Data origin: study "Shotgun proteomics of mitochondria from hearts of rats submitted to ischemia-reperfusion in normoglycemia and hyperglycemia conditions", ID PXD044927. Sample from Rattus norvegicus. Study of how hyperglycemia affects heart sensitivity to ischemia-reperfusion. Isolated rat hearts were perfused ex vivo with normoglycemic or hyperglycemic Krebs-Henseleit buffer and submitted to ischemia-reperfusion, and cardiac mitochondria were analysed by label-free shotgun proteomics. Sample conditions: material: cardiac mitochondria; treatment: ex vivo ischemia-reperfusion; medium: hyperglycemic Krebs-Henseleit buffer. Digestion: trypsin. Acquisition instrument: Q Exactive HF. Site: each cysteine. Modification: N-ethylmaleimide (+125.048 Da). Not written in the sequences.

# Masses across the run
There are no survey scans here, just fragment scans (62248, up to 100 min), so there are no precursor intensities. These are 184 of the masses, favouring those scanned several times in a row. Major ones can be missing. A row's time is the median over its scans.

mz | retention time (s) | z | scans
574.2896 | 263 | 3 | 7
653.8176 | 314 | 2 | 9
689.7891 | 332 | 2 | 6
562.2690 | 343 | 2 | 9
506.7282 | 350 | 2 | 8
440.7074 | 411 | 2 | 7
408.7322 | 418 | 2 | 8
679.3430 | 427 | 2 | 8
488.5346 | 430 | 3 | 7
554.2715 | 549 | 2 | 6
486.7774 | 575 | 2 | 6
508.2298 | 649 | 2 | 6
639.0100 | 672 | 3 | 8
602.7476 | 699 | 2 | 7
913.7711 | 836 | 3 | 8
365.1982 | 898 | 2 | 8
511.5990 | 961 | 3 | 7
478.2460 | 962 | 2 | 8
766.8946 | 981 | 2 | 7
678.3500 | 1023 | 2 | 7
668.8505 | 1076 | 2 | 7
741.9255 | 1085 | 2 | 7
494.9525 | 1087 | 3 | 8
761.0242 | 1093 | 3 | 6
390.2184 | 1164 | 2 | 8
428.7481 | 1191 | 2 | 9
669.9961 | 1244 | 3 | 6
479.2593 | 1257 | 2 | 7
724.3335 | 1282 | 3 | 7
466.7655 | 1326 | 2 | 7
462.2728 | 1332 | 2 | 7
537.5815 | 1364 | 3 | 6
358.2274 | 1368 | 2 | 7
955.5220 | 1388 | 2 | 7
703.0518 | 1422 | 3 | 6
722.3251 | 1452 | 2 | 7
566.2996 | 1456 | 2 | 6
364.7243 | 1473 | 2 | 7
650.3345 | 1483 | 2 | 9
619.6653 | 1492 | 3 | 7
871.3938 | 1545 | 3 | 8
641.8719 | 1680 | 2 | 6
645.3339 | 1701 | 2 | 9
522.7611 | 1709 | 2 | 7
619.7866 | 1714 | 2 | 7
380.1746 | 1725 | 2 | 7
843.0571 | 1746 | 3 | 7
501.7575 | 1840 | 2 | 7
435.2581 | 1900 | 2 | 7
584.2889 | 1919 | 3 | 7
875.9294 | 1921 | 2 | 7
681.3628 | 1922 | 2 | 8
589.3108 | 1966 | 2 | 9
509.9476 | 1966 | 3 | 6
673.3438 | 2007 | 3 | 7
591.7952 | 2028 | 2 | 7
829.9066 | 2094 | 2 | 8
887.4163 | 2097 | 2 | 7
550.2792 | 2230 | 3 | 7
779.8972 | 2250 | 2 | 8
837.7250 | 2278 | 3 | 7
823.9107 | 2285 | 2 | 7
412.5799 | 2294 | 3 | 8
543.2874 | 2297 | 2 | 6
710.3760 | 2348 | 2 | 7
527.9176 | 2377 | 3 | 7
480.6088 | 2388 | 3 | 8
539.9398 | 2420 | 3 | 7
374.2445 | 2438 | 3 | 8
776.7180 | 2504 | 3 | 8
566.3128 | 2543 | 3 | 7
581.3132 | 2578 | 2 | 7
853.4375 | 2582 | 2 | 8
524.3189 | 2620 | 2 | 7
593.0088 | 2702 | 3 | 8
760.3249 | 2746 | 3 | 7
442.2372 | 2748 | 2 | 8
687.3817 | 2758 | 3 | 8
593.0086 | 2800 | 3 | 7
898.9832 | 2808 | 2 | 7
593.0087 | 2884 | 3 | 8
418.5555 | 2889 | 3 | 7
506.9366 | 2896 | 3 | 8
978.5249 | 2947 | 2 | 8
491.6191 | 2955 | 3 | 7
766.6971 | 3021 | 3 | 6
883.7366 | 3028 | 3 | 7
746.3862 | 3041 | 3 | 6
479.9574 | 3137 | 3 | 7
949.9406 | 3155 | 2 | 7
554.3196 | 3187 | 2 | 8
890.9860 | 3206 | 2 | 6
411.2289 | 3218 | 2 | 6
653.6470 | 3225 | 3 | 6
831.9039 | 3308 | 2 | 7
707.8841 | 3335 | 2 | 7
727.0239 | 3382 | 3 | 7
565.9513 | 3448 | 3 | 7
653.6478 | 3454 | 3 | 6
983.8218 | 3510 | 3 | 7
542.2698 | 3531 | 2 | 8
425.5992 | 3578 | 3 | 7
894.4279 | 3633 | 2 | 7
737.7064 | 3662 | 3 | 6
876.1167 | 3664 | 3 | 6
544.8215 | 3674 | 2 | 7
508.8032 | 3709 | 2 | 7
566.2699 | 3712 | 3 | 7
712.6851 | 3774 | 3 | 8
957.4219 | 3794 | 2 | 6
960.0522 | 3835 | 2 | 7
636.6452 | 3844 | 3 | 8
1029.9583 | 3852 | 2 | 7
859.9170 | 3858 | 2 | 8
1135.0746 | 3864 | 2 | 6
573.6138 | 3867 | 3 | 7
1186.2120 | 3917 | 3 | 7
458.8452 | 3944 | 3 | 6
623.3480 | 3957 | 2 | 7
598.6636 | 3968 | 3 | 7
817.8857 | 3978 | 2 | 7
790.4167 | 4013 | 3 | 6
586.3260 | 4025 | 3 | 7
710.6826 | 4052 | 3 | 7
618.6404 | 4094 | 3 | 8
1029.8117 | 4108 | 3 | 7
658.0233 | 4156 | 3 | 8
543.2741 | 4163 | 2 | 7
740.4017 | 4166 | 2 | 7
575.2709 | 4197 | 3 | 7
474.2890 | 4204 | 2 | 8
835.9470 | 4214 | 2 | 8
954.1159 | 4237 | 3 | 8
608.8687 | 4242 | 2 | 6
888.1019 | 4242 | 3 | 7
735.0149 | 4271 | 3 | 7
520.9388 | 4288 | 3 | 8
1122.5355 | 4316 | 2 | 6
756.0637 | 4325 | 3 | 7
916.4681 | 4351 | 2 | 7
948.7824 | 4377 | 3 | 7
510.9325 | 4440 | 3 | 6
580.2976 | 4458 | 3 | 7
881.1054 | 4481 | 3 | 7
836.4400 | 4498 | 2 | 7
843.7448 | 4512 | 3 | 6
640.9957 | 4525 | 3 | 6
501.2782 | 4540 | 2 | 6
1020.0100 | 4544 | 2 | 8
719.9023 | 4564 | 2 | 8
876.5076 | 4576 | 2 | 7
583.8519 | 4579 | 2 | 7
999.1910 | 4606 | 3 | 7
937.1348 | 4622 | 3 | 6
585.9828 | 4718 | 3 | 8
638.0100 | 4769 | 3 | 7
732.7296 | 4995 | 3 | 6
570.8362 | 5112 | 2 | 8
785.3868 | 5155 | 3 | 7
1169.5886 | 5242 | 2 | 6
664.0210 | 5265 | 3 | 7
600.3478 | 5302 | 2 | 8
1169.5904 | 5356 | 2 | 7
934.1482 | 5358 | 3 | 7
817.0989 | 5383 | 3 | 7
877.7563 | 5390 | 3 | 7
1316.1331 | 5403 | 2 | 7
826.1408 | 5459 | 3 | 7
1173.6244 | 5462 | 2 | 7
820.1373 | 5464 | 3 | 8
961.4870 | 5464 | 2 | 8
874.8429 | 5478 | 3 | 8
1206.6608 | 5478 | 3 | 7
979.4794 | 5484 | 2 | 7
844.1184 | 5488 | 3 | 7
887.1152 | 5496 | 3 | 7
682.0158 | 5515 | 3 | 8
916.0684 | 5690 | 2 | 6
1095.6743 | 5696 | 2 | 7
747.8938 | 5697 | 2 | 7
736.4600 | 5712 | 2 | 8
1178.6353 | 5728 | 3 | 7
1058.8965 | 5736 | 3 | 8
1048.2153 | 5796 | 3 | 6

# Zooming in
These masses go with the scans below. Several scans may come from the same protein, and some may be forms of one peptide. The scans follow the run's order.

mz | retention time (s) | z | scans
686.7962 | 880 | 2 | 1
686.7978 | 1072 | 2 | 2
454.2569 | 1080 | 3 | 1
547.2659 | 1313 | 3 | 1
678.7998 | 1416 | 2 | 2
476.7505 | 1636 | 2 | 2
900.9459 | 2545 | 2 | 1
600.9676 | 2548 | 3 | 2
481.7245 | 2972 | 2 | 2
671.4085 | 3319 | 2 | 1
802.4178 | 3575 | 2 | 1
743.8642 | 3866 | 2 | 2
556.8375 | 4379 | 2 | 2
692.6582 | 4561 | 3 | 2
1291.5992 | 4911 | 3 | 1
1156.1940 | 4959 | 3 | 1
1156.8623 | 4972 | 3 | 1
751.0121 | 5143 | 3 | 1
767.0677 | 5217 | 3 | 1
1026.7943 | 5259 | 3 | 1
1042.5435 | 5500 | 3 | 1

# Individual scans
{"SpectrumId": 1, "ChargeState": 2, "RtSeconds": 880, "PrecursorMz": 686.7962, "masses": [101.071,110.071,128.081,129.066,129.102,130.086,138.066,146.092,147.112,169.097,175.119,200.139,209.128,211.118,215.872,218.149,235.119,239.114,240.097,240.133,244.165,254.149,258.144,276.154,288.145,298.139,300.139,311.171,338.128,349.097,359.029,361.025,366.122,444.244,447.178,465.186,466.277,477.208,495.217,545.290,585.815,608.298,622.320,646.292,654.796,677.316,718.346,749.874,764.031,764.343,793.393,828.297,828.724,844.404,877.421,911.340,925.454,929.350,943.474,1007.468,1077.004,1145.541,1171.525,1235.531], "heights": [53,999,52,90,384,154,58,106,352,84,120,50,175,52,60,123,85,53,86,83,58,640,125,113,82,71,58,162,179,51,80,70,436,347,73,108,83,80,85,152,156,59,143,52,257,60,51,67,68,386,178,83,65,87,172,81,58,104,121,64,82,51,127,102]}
Shortlist:
1. HCVTM[Oxidation]DTPAEK (99%)
From: Leucine-rich PPR motif-containing protein, mitochondrial (Lrpprc, Q5SGE0)
Peak annotations: 110.071 [Imm-H] | 129.102 [y1-H2O] | 130.086 [y1-NH3] | 147.112 [y1] | 258.144 [y2-H2O] | 276.154 [y2] | 298.139 [int(PAE)] | 338.128 [a2] | 366.122 [b2] | 444.244 [y4] | 447.178 [b3-H2O] | 465.186 [b3] | 545.290 [y5] | 654.796 [precursor-CH4SO^2] | 828.297 [b6] | 844.404 [y8-CH4SO] | 911.340 [b7-H2O] | 929.350 [b7] | 943.474 [y9-CH4SO] | 1007.468 [y9] | 1171.525 [y10-CH4SO] | 1235.531 [y10]

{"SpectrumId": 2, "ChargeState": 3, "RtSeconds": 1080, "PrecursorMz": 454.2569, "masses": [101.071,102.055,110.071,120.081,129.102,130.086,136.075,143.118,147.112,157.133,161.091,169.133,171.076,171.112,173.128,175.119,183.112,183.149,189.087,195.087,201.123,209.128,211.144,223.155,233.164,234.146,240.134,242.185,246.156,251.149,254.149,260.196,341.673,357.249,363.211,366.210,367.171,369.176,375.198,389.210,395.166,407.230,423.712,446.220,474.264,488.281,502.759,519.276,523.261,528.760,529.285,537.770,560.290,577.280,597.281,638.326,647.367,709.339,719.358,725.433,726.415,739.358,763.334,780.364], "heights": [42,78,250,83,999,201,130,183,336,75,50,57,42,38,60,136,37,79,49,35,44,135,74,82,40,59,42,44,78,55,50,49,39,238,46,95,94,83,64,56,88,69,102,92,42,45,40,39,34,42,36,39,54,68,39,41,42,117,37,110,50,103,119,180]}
Shortlist:
1. LKAEGHPVGDPLK (90%)
From: Leucine-rich PPR motif-containing protein, mitochondrial (Lrpprc, Q5SGE0)
Peak annotations: 102.055 [Imm-E] | 110.071 [Imm-H] | 129.102 [y1-H2O] | 130.086 [y1-NH3] | 147.112 [y1] | 242.185 [b2] | 254.149 [int(PVG)] | 260.196 [y2] | 357.249 [y3] | 363.211 [y7^2] | 369.176 [int(PVGD)] | 395.166 [int(AEGH)] | 502.759 [b10^2] | 560.290 [y11^2]

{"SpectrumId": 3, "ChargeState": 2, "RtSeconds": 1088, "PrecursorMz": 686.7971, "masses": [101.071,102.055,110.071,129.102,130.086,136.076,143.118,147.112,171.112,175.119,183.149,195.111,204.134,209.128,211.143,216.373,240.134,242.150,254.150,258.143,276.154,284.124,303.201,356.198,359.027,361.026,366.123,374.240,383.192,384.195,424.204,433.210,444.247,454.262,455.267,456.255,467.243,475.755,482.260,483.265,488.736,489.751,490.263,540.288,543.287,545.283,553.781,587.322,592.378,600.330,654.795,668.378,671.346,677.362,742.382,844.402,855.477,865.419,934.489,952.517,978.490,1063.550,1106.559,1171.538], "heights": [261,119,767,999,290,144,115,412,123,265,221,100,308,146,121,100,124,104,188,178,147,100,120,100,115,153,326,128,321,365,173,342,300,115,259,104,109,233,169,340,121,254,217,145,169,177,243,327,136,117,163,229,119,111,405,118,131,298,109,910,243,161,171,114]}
The same precursor as scan 1, but 3 min later. Recurring here: scan 1's b2, y1, y2, y4 and y5.
Shortlist:
1. HCVTM[Oxidation]DTPAEK (99%)
From: Leucine-rich PPR motif-containing protein, mitochondrial (Lrpprc, Q5SGE0)
Peak annotations: 102.055 [Imm-E] | 110.071 [Imm-H] | 129.102 [y1-H2O] | 130.086 [y1-NH3] | 147.112 [y1] | 258.143 [y2-H2O] | 276.154 [y2] | 366.123 [b2] | 444.247 [y4] | 545.283 [y5] | 654.795 [precursor-CH4SO^2] | 844.402 [y8-CH4SO]

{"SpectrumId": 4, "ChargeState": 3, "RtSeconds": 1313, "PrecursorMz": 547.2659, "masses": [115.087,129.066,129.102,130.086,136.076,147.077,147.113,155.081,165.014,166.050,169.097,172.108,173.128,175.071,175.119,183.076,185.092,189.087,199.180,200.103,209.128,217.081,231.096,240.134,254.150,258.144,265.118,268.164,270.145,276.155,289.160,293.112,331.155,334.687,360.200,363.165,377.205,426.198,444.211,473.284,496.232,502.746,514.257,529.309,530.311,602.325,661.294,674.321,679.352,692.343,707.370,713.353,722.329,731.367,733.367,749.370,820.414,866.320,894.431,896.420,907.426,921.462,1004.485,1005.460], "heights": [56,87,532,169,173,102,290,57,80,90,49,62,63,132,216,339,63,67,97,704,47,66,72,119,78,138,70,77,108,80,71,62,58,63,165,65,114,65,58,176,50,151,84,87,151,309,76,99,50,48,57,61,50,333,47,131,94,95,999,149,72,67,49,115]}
Shortlist:
1. SSLSSSSPSAGDTVTEK (90%)
From: Leucine-rich PPR motif-containing protein, mitochondrial (Lrpprc, Q5SGE0)
Peak annotations: 129.102 [y1-H2O] | 130.086 [y1-NH3] | 147.077 [a2] | 147.113 [y1] | 175.071 [b2] | 258.144 [y2-H2O] | 270.145 [b3-H2O] | 276.155 [y2] | 289.160 [y5^2] | 377.205 [y3] | 444.211 [b5-H2O] | 502.746 [y10^2] | 692.343 [y6] | 731.367 [y7-H2O] | 733.367 [y15^2] | 749.370 [y7] | 820.414 [y8] | 907.426 [y9] | 1004.485 [y10]

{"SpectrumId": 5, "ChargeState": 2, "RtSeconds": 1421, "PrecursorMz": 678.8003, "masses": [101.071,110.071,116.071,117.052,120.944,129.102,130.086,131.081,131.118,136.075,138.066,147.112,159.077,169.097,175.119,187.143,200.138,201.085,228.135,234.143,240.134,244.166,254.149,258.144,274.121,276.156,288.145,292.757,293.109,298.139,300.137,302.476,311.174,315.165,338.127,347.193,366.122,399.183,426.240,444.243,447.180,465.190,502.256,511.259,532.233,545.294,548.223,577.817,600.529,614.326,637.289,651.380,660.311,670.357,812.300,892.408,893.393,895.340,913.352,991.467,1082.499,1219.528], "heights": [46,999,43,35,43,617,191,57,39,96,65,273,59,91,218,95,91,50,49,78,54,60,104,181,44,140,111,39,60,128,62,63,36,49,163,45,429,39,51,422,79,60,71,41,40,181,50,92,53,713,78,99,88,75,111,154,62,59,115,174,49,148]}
Against scan 1, the neutral mass is about 15.99 Da lighter. The peaks in common include that scan's b2, b3, y1, y2, y4 and y5. Moved by the same mass: that scan's b6 to 812.300, b7 to 913.352, y9 to 991.467, y10 to 1219.528.
Shortlist:
1. HCVTMDTPAEK (99%)
From: Leucine-rich PPR motif-containing protein, mitochondrial (Lrpprc, Q5SGE0)
Peak annotations: 110.071 [Imm-H] | 129.102 [y1-H2O] | 130.086 [y1-NH3] | 147.112 [y1] | 169.097 [int(PA)] | 201.085 [int(AE)] | 258.144 [y2-H2O] | 276.156 [y2] | 298.139 [int(PAE)] | 338.127 [a2] | 347.193 [y3] | 366.122 [b2] | 399.183 [int(TPAE)] | 426.240 [y4-H2O] | 444.243 [y4] | 447.180 [b3-H2O] | 465.190 [b3] | 545.294 [y5] | 548.223 [b4-H2O] | 660.311 [y6] | 812.300 [b6] | 892.408 [y8] | 895.340 [b7-H2O] | 913.352 [b7] | 991.467 [y9] | 1219.528 [y10]

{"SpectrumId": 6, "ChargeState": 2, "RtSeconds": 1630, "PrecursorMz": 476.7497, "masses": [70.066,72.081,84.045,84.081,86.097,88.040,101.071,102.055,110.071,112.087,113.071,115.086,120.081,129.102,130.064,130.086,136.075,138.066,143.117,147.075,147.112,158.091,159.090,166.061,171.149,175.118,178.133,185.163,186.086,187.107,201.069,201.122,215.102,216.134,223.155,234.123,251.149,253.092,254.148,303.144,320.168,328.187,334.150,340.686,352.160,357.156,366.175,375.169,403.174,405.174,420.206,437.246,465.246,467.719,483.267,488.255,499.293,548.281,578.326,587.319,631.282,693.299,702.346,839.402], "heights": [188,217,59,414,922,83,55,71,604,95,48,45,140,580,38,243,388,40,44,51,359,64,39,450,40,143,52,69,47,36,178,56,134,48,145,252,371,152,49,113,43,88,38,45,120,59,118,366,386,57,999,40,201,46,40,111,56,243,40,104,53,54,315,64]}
Shortlist:
1. IHDVLCK (99%)
From: Leucine-rich PPR motif-containing protein, mitochondrial (Lrpprc, Q5SGE0)
Peak annotations: 72.081 [Imm-V] | 84.081 [Imm-K-NH3] | 86.097 [Imm-L/I] | 88.040 [Imm-D] | 110.071 [Imm-H] | 129.102 [y1-H2O] | 130.086 [y1-NH3] | 147.112 [y1] | 187.107 [int(DV-CO)] | 215.102 [int(DV)] | 223.155 [a2] | 251.149 [b2] | 253.092 [int(HD)] | 328.187 [int(DVL)] | 352.160 [int(HDV)] | 357.156 [y2-H2O] | 366.175 [b3] | 375.169 [y2] | 420.206 [y6^2] | 437.246 [a4] | 465.246 [b4] | 488.255 [y3] | 578.326 [b5] | 587.319 [y4] | 702.346 [y5] | 839.402 [y6]

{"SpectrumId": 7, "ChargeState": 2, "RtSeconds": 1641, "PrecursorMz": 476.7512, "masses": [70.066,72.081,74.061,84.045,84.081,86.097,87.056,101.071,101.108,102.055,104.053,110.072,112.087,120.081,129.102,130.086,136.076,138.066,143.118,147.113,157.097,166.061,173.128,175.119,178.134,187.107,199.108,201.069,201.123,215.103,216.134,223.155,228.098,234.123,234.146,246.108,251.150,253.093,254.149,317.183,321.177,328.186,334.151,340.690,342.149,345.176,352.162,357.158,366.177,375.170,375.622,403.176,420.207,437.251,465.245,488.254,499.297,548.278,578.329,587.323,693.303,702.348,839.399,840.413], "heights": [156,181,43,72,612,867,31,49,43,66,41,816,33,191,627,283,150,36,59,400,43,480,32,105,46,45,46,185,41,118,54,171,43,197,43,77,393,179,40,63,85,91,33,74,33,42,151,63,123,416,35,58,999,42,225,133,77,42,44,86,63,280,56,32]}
The same precursor as scan 6 and at about the same time. Recurring here: that scan's b4, b5, y1, y2, y3, y4, y5 and y6^2.
Shortlist:
1. IHDVLCK (99%)
From: Leucine-rich PPR motif-containing protein, mitochondrial (Lrpprc, Q5SGE0)
Peak annotations: 72.081 [Imm-V] | 84.081 [Imm-K-NH3] | 86.097 [Imm-L/I] | 101.108 [Imm-K] | 110.072 [Imm-H] | 129.102 [y1-H2O] | 130.086 [y1-NH3] | 147.113 [y1] | 187.107 [int(DV-CO)] | 215.103 [int(DV)] | 223.155 [a2] | 251.150 [b2] | 253.093 [int(HD)] | 328.186 [int(DVL)] | 342.149 [int(LC)] | 352.162 [int(HDV)] | 357.158 [y2-H2O] | 366.177 [b3] | 375.170 [y2] | 420.207 [y6^2] | 437.251 [a4] | 465.245 [b4] | 488.254 [y3] | 578.329 [b5] | 587.323 [y4] | 702.348 [y5]

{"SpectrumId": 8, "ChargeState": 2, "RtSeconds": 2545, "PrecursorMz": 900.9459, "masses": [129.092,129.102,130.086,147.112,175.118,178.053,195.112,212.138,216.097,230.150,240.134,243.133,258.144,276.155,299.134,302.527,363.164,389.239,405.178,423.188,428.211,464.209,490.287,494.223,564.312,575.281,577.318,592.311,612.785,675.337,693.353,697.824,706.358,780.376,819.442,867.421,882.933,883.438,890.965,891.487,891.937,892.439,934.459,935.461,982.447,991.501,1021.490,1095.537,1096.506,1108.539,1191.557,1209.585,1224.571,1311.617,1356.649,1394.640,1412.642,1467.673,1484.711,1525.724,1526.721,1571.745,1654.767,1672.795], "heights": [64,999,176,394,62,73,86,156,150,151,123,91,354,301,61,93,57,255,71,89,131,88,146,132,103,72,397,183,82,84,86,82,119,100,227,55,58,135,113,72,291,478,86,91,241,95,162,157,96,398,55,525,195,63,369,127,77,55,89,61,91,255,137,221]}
Shortlist:
1. KTSQFTSSDLESTLEK (99%)
From: Leucine-rich PPR motif-containing protein, mitochondrial (Lrpprc, Q5SGE0)
Peak annotations: 129.102 [y1-H2O] | 130.086 [y1-NH3] | 147.112 [y1] | 212.138 [b2-H2O] | 216.097 [int(SQ)] | 230.150 [b2] | 243.133 [int(LE)] | 258.144 [y2-H2O] | 276.155 [y2] | 363.164 [int(SQF)] | 389.239 [y3] | 423.188 [int(FTSS)] | 428.211 [b4-NH3] | 464.209 [int(TSQF)] | 490.287 [y4] | 564.312 [a5] | 575.281 [b5-NH3] | 577.318 [y5] | 592.311 [b5] | 612.785 [b11^2] | 675.337 [b6-H2O] | 693.353 [b6] | 697.824 [b13-H2O^2] | 706.358 [y6] | 780.376 [b7] | 819.442 [y7] | 867.421 [b8] | 891.937 [precursor-H2O^2] | 892.439 [precursor-NH3^2] | 934.459 [y8] | 935.461 [y8 iso1] | 982.447 [b9] | 1021.490 [y9] | 1095.537 [b10] | 1108.539 [y10] | 1191.557 [y11-H2O] | 1209.585 [y11] | 1224.571 [b11] | 1311.617 [b12] | 1356.649 [y12] | 1394.640 [b13-H2O] | 1412.642 [b13] | 1467.673 [y13-NH3] | 1484.711 [y13] | 1525.724 [b14] | 1526.721 [b14 iso1] | 1571.745 [y14] | 1654.767 [b15] | 1672.795 [y15]

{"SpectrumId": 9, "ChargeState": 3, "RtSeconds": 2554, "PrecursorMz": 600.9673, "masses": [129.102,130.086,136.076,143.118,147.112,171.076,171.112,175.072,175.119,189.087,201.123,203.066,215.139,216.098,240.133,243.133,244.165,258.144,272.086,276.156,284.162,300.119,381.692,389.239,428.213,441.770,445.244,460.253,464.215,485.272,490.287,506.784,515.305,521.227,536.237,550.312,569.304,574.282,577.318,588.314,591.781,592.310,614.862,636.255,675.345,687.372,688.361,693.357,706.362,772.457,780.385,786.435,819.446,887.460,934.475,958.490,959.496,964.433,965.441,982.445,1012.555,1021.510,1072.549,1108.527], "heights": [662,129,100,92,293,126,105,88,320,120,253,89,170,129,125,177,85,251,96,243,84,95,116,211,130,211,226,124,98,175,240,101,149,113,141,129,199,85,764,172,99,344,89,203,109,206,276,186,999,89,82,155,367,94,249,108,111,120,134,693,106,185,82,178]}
Same neutral mass as scan 8, in a different charge state and at about the same time. Shared peaks include scan 8's y3, y4, y5, y6, y7, y8, y9 and y10.
Shortlist:
1. KTSQFTSSDLESTLEK (99%)
From: Leucine-rich PPR motif-containing protein, mitochondrial (Lrpprc, Q5SGE0)
Peak annotations: 129.102 [y1-H2O] | 130.086 [y1-NH3] | 147.112 [y1] | 171.076 [int(TS-H2O)] | 175.072 [int(SS)] | 189.087 [int(TS)] | 203.066 [int(SD)] | 215.139 [int(TL)] | 216.098 [int(SQ)] | 243.133 [int(LE)] | 258.144 [y2-H2O] | 276.156 [y2] | 381.692 [b7-H2O^2] | 389.239 [y3] | 428.213 [b4-NH3] | 445.244 [b4] | 464.215 [int(TSQF)] | 490.287 [y4] | 577.318 [y5] | 592.310 [b5] | 675.345 [b6-H2O] | 688.361 [y6-H2O] | 693.357 [b6] | 706.362 [y6] | 780.385 [b7] | 819.446 [y7] | 934.475 [y8] | 964.433 [b9-H2O] | 965.441 [b9-H2O iso1] | 982.445 [b9] | 1021.510 [y9] | 1108.527 [y10]

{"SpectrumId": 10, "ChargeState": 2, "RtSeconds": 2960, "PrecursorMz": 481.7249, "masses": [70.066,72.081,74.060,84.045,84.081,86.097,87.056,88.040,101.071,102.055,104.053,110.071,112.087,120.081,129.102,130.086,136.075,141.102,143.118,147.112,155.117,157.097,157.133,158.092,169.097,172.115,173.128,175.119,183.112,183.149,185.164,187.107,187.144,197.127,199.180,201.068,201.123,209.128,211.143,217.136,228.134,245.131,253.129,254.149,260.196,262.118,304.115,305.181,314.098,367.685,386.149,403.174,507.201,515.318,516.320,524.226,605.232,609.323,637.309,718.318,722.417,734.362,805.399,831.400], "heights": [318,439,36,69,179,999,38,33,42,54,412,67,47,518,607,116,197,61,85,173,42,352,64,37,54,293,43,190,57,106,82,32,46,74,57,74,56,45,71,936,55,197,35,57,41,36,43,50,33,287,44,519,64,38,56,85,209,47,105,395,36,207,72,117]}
Shortlist:
1. MLLSDCR (99%)
From: Leucine-rich PPR motif-containing protein, mitochondrial (Lrpprc, Q5SGE0)
Peak annotations: 86.097 [Imm-L/I] | 88.040 [Imm-D] | 104.053 [Imm-M] | 112.087 [Imm-R-NH3] | 158.092 [y1-NH3] | 173.128 [int(LS-CO)] | 175.119 [y1] | 183.112 [int(LS-H2O)] | 201.123 [int(LS)] | 217.136 [a2] | 245.131 [b2] | 386.149 [y2-NH3] | 403.174 [y2] | 605.232 [y4] | 718.318 [y5] | 831.400 [y6]

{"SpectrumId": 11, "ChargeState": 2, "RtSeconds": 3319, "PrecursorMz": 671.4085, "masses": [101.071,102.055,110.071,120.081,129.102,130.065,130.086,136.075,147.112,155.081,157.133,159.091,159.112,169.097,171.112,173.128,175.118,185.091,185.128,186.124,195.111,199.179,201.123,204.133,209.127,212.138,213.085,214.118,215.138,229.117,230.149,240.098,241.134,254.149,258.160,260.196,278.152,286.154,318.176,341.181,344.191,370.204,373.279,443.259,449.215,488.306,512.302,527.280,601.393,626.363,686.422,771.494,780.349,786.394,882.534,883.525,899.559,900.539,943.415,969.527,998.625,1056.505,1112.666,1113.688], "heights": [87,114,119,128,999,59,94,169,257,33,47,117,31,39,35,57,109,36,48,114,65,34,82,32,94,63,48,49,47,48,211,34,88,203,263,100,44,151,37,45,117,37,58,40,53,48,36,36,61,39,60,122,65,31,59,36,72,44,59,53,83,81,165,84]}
Shortlist:
1. TKNVQGIIDILK (99%)
From: Leucine-rich PPR motif-containing protein, mitochondrial (Lrpprc, Q5SGE0)
Peak annotations: 101.071 [Imm-Q] | 129.102 [y1-H2O] | 130.086 [y1-NH3] | 147.112 [y1] | 212.138 [b2-H2O] | 230.149 [b2] | 260.196 [y2] | 344.191 [b3] | 373.279 [y3] | 443.259 [b4] | 488.306 [y4] | 601.393 [y5] | 771.494 [y7] | 882.534 [y8-NH3] | 899.559 [y8] | 969.527 [b9] | 998.625 [y9] | 1112.666 [y10]
Further peaks fit a co-eluting peptide: WVIYTTEMNGK (2+, m/z 671.33): 204.133 [y2] | 286.154 [b2] | 318.176 [y3] | 449.215 [y4] | 780.349 [y7] | 943.415 [y8] | 1056.505 [y9]

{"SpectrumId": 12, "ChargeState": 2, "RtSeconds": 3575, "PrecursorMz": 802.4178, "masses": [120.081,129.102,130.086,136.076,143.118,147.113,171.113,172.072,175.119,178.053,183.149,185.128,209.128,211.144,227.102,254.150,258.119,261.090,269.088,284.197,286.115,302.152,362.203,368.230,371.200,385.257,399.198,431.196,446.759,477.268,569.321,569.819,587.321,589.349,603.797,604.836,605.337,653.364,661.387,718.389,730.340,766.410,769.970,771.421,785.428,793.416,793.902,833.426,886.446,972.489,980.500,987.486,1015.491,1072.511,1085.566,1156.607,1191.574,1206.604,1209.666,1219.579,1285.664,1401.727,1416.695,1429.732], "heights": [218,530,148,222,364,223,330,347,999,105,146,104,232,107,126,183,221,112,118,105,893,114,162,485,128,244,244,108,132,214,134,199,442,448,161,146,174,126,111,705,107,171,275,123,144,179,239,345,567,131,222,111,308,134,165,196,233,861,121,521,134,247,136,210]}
Shortlist:
1. AVMEALRDEGFPIR (99%)
From: Leucine-rich PPR motif-containing protein, mitochondrial (Lrpprc, Q5SGE0)
Peak annotations: 120.081 [Imm-F] | 143.118 [a2] | 171.113 [b2] | 175.119 [y1] | 183.149 [int(PI-CO)] | 185.128 [int(AL)] | 211.144 [int(PI)] | 261.090 [int(ME)] | 302.152 [b3] | 368.230 [y3-NH3] | 385.257 [y3] | 431.196 [b4] | 587.321 [y10^2] | 589.349 [y5] | 718.389 [y6] | 771.421 [b7] | 793.416 [precursor-H2O^2] | 793.902 [precursor-NH3^2] | 833.426 [y7] | 886.446 [b8] | 972.489 [y8-NH3] | 1015.491 [b9] | 1072.511 [b10] | 1085.566 [y9-NH3] | 1156.607 [y10-NH3] | 1219.579 [b11] | 1285.664 [y11-NH3] | 1401.727 [a13] | 1416.695 [y12-NH3] | 1429.732 [b13]

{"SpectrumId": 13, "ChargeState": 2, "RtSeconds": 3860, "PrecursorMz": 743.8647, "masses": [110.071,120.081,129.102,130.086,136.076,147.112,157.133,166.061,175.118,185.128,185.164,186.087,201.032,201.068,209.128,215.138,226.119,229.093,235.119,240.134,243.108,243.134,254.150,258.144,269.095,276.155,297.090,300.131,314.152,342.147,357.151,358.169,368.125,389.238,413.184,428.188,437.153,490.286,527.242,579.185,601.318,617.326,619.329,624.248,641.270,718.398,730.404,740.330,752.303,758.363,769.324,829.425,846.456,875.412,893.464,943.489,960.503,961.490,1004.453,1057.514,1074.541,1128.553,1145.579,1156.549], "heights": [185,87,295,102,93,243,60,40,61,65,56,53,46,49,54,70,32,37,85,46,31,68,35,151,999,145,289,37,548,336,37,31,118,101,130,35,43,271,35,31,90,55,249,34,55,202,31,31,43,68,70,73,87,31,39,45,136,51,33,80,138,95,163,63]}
Shortlist:
1. CIANNQVETLEK (99%)
From: Leucine-rich PPR motif-containing protein, mitochondrial (Lrpprc, Q5SGE0)
Peak annotations: 129.102 [y1-H2O] | 130.086 [y1-NH3] | 147.112 [y1] | 157.133 [int(IA-CO)] | 185.128 [int(IA)] | 186.087 [int(AN)] | 201.068 [a1] | 215.138 [int(TL)] | 229.093 [int(NN)] | 243.108 [int(NQ)] | 243.134 [int(LE)] | 258.144 [y2-H2O] | 276.155 [y2] | 300.131 [int(ANN)] | 314.152 [a2] | 342.147 [b2] | 357.151 [int(NNQ)] | 389.238 [y3] | 413.184 [b3] | 428.188 [int(ANNQ)] | 490.286 [y4] | 601.318 [y5-H2O] | 619.329 [y5] | 624.248 [b5-NH3] | 641.270 [b5] | 718.398 [y6] | 752.303 [b6-NH3] | 769.324 [b6] | 829.425 [y7-NH3] | 846.456 [y7] | 960.503 [y8] | 1057.514 [y9-NH3] | 1074.541 [y9] | 1128.553 [y10-NH3] | 1145.579 [y10]

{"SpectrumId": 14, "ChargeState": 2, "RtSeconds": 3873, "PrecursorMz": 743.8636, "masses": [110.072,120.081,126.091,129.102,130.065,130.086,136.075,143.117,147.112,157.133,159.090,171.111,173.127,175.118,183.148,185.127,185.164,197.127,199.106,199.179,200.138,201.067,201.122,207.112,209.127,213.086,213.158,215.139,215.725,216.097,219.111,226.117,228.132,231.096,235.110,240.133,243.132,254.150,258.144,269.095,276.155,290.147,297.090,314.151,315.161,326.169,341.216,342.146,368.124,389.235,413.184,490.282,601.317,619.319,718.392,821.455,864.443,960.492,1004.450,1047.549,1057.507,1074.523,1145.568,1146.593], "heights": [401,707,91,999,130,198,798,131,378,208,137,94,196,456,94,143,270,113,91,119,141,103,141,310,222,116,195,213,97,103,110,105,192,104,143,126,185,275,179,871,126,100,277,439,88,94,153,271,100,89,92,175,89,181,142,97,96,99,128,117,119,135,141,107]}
The same precursor as scan 13 and at about the same time. Shared peaks include that scan's y2, y3, y4, y5, y6, y8, y9 and y10.
Shortlist:
1. CIANNQVETLEK (99%)
From: Leucine-rich PPR motif-containing protein, mitochondrial (Lrpprc, Q5SGE0)
Peak annotations: 129.102 [y1-H2O] | 130.086 [y1-NH3] | 147.112 [y1] | 201.067 [a1] | 258.144 [y2-H2O] | 276.155 [y2] | 314.151 [a2] | 342.146 [b2] | 389.235 [y3] | 413.184 [b3] | 490.282 [y4] | 601.317 [y5-H2O] | 619.319 [y5] | 718.392 [y6] | 960.492 [y8] | 1057.507 [y9-NH3] | 1074.523 [y9] | 1145.568 [y10]

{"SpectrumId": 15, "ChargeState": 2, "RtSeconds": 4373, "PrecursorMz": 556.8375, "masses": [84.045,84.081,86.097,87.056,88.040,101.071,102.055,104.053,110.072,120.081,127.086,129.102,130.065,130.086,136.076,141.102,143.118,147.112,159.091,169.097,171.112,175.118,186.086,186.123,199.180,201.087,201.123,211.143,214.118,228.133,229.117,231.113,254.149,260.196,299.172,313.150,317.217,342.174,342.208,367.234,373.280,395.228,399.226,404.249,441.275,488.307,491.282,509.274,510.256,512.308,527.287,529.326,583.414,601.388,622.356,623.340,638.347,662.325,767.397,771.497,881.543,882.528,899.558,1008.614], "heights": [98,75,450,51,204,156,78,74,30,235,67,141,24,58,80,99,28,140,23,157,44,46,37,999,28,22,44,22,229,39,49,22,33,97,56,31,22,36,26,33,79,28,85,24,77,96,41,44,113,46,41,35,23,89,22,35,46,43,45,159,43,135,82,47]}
Relative to scan 11, this peptide measures about 229.14 Da lighter. Recurring here: that scan's y1, y2, y3, y4, y5, y7 and y8. Moved by the same mass: that scan's b4 to 214.118 (b2 here).
Shortlist:
1. NVQGIIDILK (99%)
From: Leucine-rich PPR motif-containing protein, mitochondrial (Lrpprc, Q5SGE0)
Peak annotations: 84.045 [Imm-Q-NH3] | 84.081 [Imm-K-NH3] | 86.097 [Imm-L/I] | 87.056 [a1] | 88.040 [Imm-D] | 101.071 [Imm-Q] | 129.102 [y1-H2O] | 130.086 [y1-NH3] | 143.118 [int(GI-CO)] | 147.112 [y1] | 171.112 [int(GI)] | 186.086 [int(QG)] | 186.123 [a2] | 201.123 [int(ID-CO)] | 214.118 [b2] | 228.133 [int(VQ)] | 229.117 [int(ID)] | 260.196 [y2] | 299.172 [int(QGI)] | 342.174 [b3] | 373.280 [y3] | 399.226 [int(GIID)] | 441.275 [y8-H2O^2] | 488.307 [y4] | 601.388 [y5] | 771.497 [y7] | 881.543 [y8-H2O] | 882.528 [y8-NH3] | 899.558 [y8]

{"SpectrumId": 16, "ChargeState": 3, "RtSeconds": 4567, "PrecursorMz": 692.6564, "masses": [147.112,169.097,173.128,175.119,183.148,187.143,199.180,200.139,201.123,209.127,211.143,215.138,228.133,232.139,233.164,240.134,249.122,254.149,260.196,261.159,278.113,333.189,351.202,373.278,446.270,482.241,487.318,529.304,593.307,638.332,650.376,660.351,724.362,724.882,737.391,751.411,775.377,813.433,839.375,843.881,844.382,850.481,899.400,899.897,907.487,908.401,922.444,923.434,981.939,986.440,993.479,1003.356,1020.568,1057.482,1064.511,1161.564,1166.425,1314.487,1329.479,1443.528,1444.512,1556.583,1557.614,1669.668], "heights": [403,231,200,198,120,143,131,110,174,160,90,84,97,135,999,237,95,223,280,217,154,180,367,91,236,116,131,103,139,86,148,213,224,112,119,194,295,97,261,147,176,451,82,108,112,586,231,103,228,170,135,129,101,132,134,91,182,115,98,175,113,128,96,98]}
Shortlist:
1. LFECDRDQMYYNLLK (99%)
From: Leucine-rich PPR motif-containing protein, mitochondrial (Lrpprc, Q5SGE0)
Peak annotations: 147.112 [y1] | 187.143 [y3^2] | 233.164 [a2] | 260.196 [y2] | 261.159 [b2] | 373.278 [y3] | 487.318 [y4] | 650.376 [y5] | 843.881 [y12^2] | 844.382 [y12^2 iso1] | 899.400 [y13-H2O^2] | 899.897 [y13-H2O^2 iso1] | 908.401 [y13^2] | 981.939 [y14^2]

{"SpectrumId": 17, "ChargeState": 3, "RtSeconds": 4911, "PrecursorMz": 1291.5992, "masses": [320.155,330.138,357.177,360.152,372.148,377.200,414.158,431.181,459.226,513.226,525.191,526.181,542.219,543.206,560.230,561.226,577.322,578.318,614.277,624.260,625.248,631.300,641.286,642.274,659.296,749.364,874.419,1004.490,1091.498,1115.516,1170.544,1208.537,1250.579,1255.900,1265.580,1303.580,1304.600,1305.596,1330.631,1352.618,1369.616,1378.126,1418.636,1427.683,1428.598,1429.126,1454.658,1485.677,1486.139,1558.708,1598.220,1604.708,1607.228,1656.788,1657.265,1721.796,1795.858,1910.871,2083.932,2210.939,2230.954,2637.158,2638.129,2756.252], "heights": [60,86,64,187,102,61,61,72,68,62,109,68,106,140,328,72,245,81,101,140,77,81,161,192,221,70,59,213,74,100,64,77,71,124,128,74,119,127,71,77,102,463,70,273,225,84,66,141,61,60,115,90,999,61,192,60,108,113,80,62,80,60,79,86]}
Shortlist:
1. TSNQEVPFDVPELWFGDDRSSLSSSSPSAGDTVTEK at M+1 (90%)
From: Leucine-rich PPR motif-containing protein, mitochondrial (Lrpprc, Q5SGE0)
Peak annotations: 330.138 [int(SNQ)] | 357.177 [int(QEV)] | 360.152 [int(PFD)] | 372.148 [int(NQE)] | 377.200 [y3] | 414.158 [b4-NH3] | 431.181 [b4] | 542.219 [b5-H2O] | 543.206 [b5-NH3] | 560.230 [b5] | 577.322 [y5] | 631.300 [a6] | 641.286 [b6-H2O] | 642.274 [b6-NH3] | 659.296 [b6] | 749.364 [y7] | 1004.490 [y10] | 1115.516 [y22^2] | 1208.537 [y23^2] | 1265.580 [y13] | 1352.618 [y14] | 1369.616 [y26-NH3^2] | 1378.126 [y26^2] | 1427.683 [y27^2] | 1558.708 [y29^2] | 1598.220 [y30-H2O^2] | 1607.228 [y30^2] | 1656.788 [y31^2] | 1795.858 [y18] | 1910.871 [y19]

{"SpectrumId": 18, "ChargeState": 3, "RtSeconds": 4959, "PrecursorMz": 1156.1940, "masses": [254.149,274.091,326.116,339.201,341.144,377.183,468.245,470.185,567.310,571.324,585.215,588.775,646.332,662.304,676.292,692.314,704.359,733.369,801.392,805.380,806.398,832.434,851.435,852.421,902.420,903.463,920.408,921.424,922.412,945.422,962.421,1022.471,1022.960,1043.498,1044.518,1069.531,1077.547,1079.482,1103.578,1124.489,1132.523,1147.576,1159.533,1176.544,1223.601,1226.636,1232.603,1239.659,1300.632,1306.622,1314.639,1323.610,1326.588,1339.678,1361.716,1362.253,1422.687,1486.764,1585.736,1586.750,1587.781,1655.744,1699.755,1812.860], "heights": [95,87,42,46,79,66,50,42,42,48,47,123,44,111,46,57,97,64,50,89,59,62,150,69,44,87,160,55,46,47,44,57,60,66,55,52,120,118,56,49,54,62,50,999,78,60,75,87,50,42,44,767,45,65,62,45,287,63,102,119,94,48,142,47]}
Shortlist:
1. IMKEM[Oxidation]GVDPDQETYINYVFPCFGSVQSAR at M+1 (35%)
2. IM[Oxidation]KEMGVDPDQETYINYVFPCFGSVQSAR at M+1 (25%)
3. IM[Oxidation]KEMGVDPDQ[Deamidated]ETYINYVFPCFGSVQSAR (25%)
From: Leucine-rich PPR motif-containing protein, mitochondrial (Lrpprc, Q5SGE0)
Peak annotations for the leading candidate: 326.116 [int(PC)] | 341.144 [int(PDQ)] | 377.183 [int(NYV)] | 470.185 [int(PDQE)] | 588.775 [y10^2] | 662.304 [y11^2] | 704.359 [y7] | 805.380 [b7] | 851.435 [y8] | 902.420 [b8-H2O] | 920.408 [b8] | 1022.471 [b17^2] | 1079.482 [y9] | 1132.523 [b10] | 1159.533 [y10-NH3] | 1176.544 [y10] | 1323.610 [y11] | 1422.687 [y12] | 1585.736 [y13] | 1586.750 [y13 iso1] | 1699.755 [y14] | 1812.860 [y15]

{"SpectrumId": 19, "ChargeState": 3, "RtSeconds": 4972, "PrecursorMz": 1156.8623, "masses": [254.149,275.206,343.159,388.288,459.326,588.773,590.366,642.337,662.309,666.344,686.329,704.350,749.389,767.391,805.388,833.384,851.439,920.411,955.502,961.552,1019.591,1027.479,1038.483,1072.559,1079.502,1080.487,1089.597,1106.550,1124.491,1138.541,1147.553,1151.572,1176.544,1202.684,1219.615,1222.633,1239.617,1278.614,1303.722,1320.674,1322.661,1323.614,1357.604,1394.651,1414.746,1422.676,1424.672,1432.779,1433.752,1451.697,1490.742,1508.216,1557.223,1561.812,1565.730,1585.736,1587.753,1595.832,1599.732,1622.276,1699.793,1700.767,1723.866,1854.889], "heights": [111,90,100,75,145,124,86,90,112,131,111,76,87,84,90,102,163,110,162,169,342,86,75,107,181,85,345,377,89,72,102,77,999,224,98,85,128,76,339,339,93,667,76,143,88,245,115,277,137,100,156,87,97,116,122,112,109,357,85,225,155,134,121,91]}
Shortlist:
1. IM[Oxidation]KEMGVDPDQETYIN[Deamidated]YVFPCFGSVQSAR at M+2 (50%)
2. IMKEM[Oxidation]GVDPDQETYINYVFPCFGSVQSAR at M+3 (15%)
3. IM[Oxidation]KEMGVDPDQETYINYVFPCFGSVQSAR at M+3 (10%)
4. IM[Oxidation]KEMGVDPDQ[Deamidated]ETYINYVFPCFGSVQSAR at M+2 (10%)
From: Leucine-rich PPR motif-containing protein, mitochondrial (Lrpprc, Q5SGE0)
Peak annotations for the leading candidate: 588.773 [y10^2] | 662.309 [y11^2] | 805.388 [b7] | 851.439 [y8] | 920.411 [b8] | 1079.502 [y9] | 1176.544 [y10] | 1323.614 [y11] | 1422.676 [y12] | 1585.736 [y13] | 1700.767 [y14]

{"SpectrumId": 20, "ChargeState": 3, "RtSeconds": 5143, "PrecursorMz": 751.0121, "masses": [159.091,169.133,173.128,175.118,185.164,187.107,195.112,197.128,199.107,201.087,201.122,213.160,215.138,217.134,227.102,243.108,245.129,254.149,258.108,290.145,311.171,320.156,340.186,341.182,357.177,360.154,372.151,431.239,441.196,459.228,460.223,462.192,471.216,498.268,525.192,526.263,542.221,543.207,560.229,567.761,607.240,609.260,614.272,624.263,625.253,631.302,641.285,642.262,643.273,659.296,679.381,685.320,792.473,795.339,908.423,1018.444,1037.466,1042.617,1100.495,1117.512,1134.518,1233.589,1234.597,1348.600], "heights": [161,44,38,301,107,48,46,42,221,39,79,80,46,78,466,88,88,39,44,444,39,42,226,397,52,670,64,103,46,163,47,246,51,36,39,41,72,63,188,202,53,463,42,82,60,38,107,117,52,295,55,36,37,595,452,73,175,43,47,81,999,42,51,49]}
Shortlist:
1. TSNQEVPFDVPELWFGDDR (99%)
From: Leucine-rich PPR motif-containing protein, mitochondrial (Lrpprc, Q5SGE0)
Peak annotations: 159.091 [Imm-W] | 169.133 [int(VP-CO)] | 175.118 [y1] | 197.128 [int(VP)] | 199.107 [int(PE-CO)] | 217.134 [int(PF-CO)] | 227.102 [int(PE)] | 243.108 [int(NQ)] | 245.129 [int(PF)] | 258.108 [int(QE)] | 290.145 [y2] | 340.186 [int(PEL)] | 357.177 [int(QEV)] | 360.154 [int(PFD)] | 372.151 [int(NQE)] | 441.196 [int(DVPE)] | 462.192 [y4] | 471.216 [int(NQEV)] | 526.263 [int(PELW)] | 542.221 [b5-H2O] | 543.207 [b5-NH3] | 560.229 [b5] | 567.761 [y9^2] | 609.260 [y5] | 631.302 [a6] | 641.285 [b6-H2O] | 659.296 [b6] | 685.320 [int(PFDVPE)] | 795.339 [y6] | 908.423 [y7] | 1018.444 [b9] | 1037.466 [y8] | 1100.495 [b10-NH3] | 1117.512 [b10] | 1134.518 [y9] | 1233.589 [y10] | 1234.597 [y10 iso1] | 1348.600 [y11]

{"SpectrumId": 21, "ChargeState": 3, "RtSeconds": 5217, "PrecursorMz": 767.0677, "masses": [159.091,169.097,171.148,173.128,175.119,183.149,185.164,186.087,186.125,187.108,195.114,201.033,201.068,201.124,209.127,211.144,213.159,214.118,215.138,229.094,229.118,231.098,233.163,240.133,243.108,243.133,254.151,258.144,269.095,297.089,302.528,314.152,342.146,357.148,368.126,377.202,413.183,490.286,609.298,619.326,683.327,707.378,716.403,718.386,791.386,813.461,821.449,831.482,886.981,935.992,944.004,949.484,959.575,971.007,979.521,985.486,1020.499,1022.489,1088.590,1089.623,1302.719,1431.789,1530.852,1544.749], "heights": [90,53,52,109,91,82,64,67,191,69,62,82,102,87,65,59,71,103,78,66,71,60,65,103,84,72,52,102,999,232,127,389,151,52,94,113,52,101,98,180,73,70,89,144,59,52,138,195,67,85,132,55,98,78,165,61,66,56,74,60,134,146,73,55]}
Compared with scan 13, this peptide measures about 812.47 Da heavier. Recurring here: that scan's b2 and b3. Moved by the same mass: that scan's y1 to 959.575 (y8 here), y5 to 1431.789 (y12 here), y6 to 1530.852 (y13 here).
Shortlist:
1. CIANNQVETLEKLVELTEK (99%)
From: Leucine-rich PPR motif-containing protein, mitochondrial (Lrpprc, Q5SGE0)
Peak annotations: 201.068 [a1] | 258.144 [y2-H2O] | 314.152 [a2] | 342.146 [b2] | 357.148 [int(NNQ)] | 377.202 [y3] | 413.183 [b3] | 490.286 [y4] | 619.326 [y5] | 716.403 [y12^2] | 813.461 [y7-H2O] | 821.449 [y14-NH3^2] | 831.482 [y7] | 886.981 [y15^2] | 944.004 [y16^2] | 959.575 [y8] | 971.007 [y17-NH3^2] | 979.521 [y17^2] | 1431.789 [y12] | 1530.852 [y13]

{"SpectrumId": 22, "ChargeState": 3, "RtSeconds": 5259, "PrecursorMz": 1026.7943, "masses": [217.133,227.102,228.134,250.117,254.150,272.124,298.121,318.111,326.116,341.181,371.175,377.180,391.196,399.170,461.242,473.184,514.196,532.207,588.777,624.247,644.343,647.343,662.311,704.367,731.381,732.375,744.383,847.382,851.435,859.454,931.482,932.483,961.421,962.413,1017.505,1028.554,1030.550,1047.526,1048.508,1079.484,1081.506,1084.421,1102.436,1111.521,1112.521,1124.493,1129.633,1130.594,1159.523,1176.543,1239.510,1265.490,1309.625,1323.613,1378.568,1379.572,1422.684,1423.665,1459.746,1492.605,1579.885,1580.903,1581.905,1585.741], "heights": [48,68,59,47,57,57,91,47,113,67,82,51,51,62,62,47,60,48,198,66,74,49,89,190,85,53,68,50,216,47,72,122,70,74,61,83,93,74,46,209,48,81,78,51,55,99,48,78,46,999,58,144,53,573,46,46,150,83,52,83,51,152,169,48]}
Shortlist:
1. EMGVDPDQETYINYVFPCFGSVQSAR at M+1 (95%)
From: Leucine-rich PPR motif-containing protein, mitochondrial (Lrpprc, Q5SGE0)
Peak annotations: 228.134 [int(IN)] | 272.124 [int(GVD)] | 298.121 [int(PC-CO)] | 318.111 [b3] | 326.116 [int(PC)] | 377.180 [int(NYV)] | 391.196 [int(YIN)] | 399.170 [b4-H2O] | 461.242 [y4] | 473.184 [int(FPC)] | 514.196 [b5-H2O] | 532.207 [b5] | 588.777 [y10^2] | 647.343 [y6] | 662.311 [y11^2] | 704.367 [y7] | 851.435 [y8] | 1079.484 [y9] | 1084.421 [b10-H2O] | 1102.436 [b10] | 1159.523 [y10-NH3] | 1176.543 [y10] | 1265.490 [b11] | 1323.613 [y11] | 1378.568 [b12] | 1379.572 [b12 iso1] | 1422.684 [y12] | 1492.605 [b13] | 1585.741 [y13]

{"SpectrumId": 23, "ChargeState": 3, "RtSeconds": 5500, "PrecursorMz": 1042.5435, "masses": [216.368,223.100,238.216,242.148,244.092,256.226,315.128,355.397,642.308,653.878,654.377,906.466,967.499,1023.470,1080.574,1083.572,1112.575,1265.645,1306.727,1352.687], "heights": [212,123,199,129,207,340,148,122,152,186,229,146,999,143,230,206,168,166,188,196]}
Shortlist:
1. NEAINGNLQNILSFLESNALPFSFNSLR at M+3 (45%)
2. NEAIN[Deamidated]GNLQNILSFLESNALPFSFNSLR at M+2 (10%)
Deamidation and a 13C precursor both add about 1 Da.
From: Leucine-rich PPR motif-containing protein, mitochondrial (Lrpprc, Q5SGE0), if the peptide is right
Peak annotations for the leading candidate: 242.148 [int(LQ)] | 244.092 [b2] | 315.128 [b3] | 967.499 [y8] | 1080.574 [y9] | 1265.645 [y11] | 1352.687 [y12]

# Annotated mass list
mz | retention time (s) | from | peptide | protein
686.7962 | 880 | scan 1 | HCVTM[Oxidation]DTPAEK | Lrpprc
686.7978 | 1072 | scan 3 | HCVTM[Oxidation]DTPAEK | Lrpprc
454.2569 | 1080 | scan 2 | LKAEGHPVGDPLK | Lrpprc
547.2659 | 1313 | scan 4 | SSLSSSSPSAGDTVTEK | Lrpprc
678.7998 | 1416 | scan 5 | HCVTMDTPAEK | Lrpprc
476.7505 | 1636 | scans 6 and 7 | IHDVLCK | Lrpprc
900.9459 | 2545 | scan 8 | KTSQFTSSDLESTLEK | Lrpprc
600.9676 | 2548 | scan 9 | KTSQFTSSDLESTLEK | Lrpprc
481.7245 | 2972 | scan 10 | MLLSDCR | Lrpprc
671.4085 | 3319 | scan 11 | TKNVQGIIDILK | Lrpprc
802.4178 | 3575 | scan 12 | AVMEALRDEGFPIR | Lrpprc
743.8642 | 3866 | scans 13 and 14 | CIANNQVETLEK | Lrpprc
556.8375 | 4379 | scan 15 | NVQGIIDILK | Lrpprc
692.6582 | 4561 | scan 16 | LFECDRDQMYYNLLK | Lrpprc
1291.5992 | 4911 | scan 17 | TSNQEVPFDVPELWFGDDRSSLSSSSPSAGDTVTEK at M+1 | Lrpprc
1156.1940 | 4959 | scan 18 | IMKEM[Oxidation]GVDPDQETYINYVFPCFGSVQSAR at M+1 (modification uncertain) | Lrpprc
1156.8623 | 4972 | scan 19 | IM[Oxidation]KEMGVDPDQETYIN[Deamidated]YVFPCFGSVQSAR at M+2 (modification uncertain) | Lrpprc
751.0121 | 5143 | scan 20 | TSNQEVPFDVPELWFGDDR | Lrpprc
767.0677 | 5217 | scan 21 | CIANNQVETLEKLVELTEK | Lrpprc
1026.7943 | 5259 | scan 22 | EMGVDPDQETYINYVFPCFGSVQSAR at M+1 | Lrpprc
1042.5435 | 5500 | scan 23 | NEAINGNLQNILSFLESNALPFSFNSLR at M+3 (only a guess) | Lrpprc, if the peptide is right

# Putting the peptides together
- Scans 1, 2, 3, 4, 5, 6, 7, 8, 9, 10, 11, 12, 13, 14, 15, 16, 17, 18, 19, 20, 21 and 22: 16 peptides of Leucine-rich PPR motif-containing protein, mitochondrial (Lrpprc, Q5SGE0). These scans cover residues 378-388, 424-437, 451-491, 654-682, 857-863, 929-962 and 1001-1043 of its 1392 residues. Scan 23 may belong here too.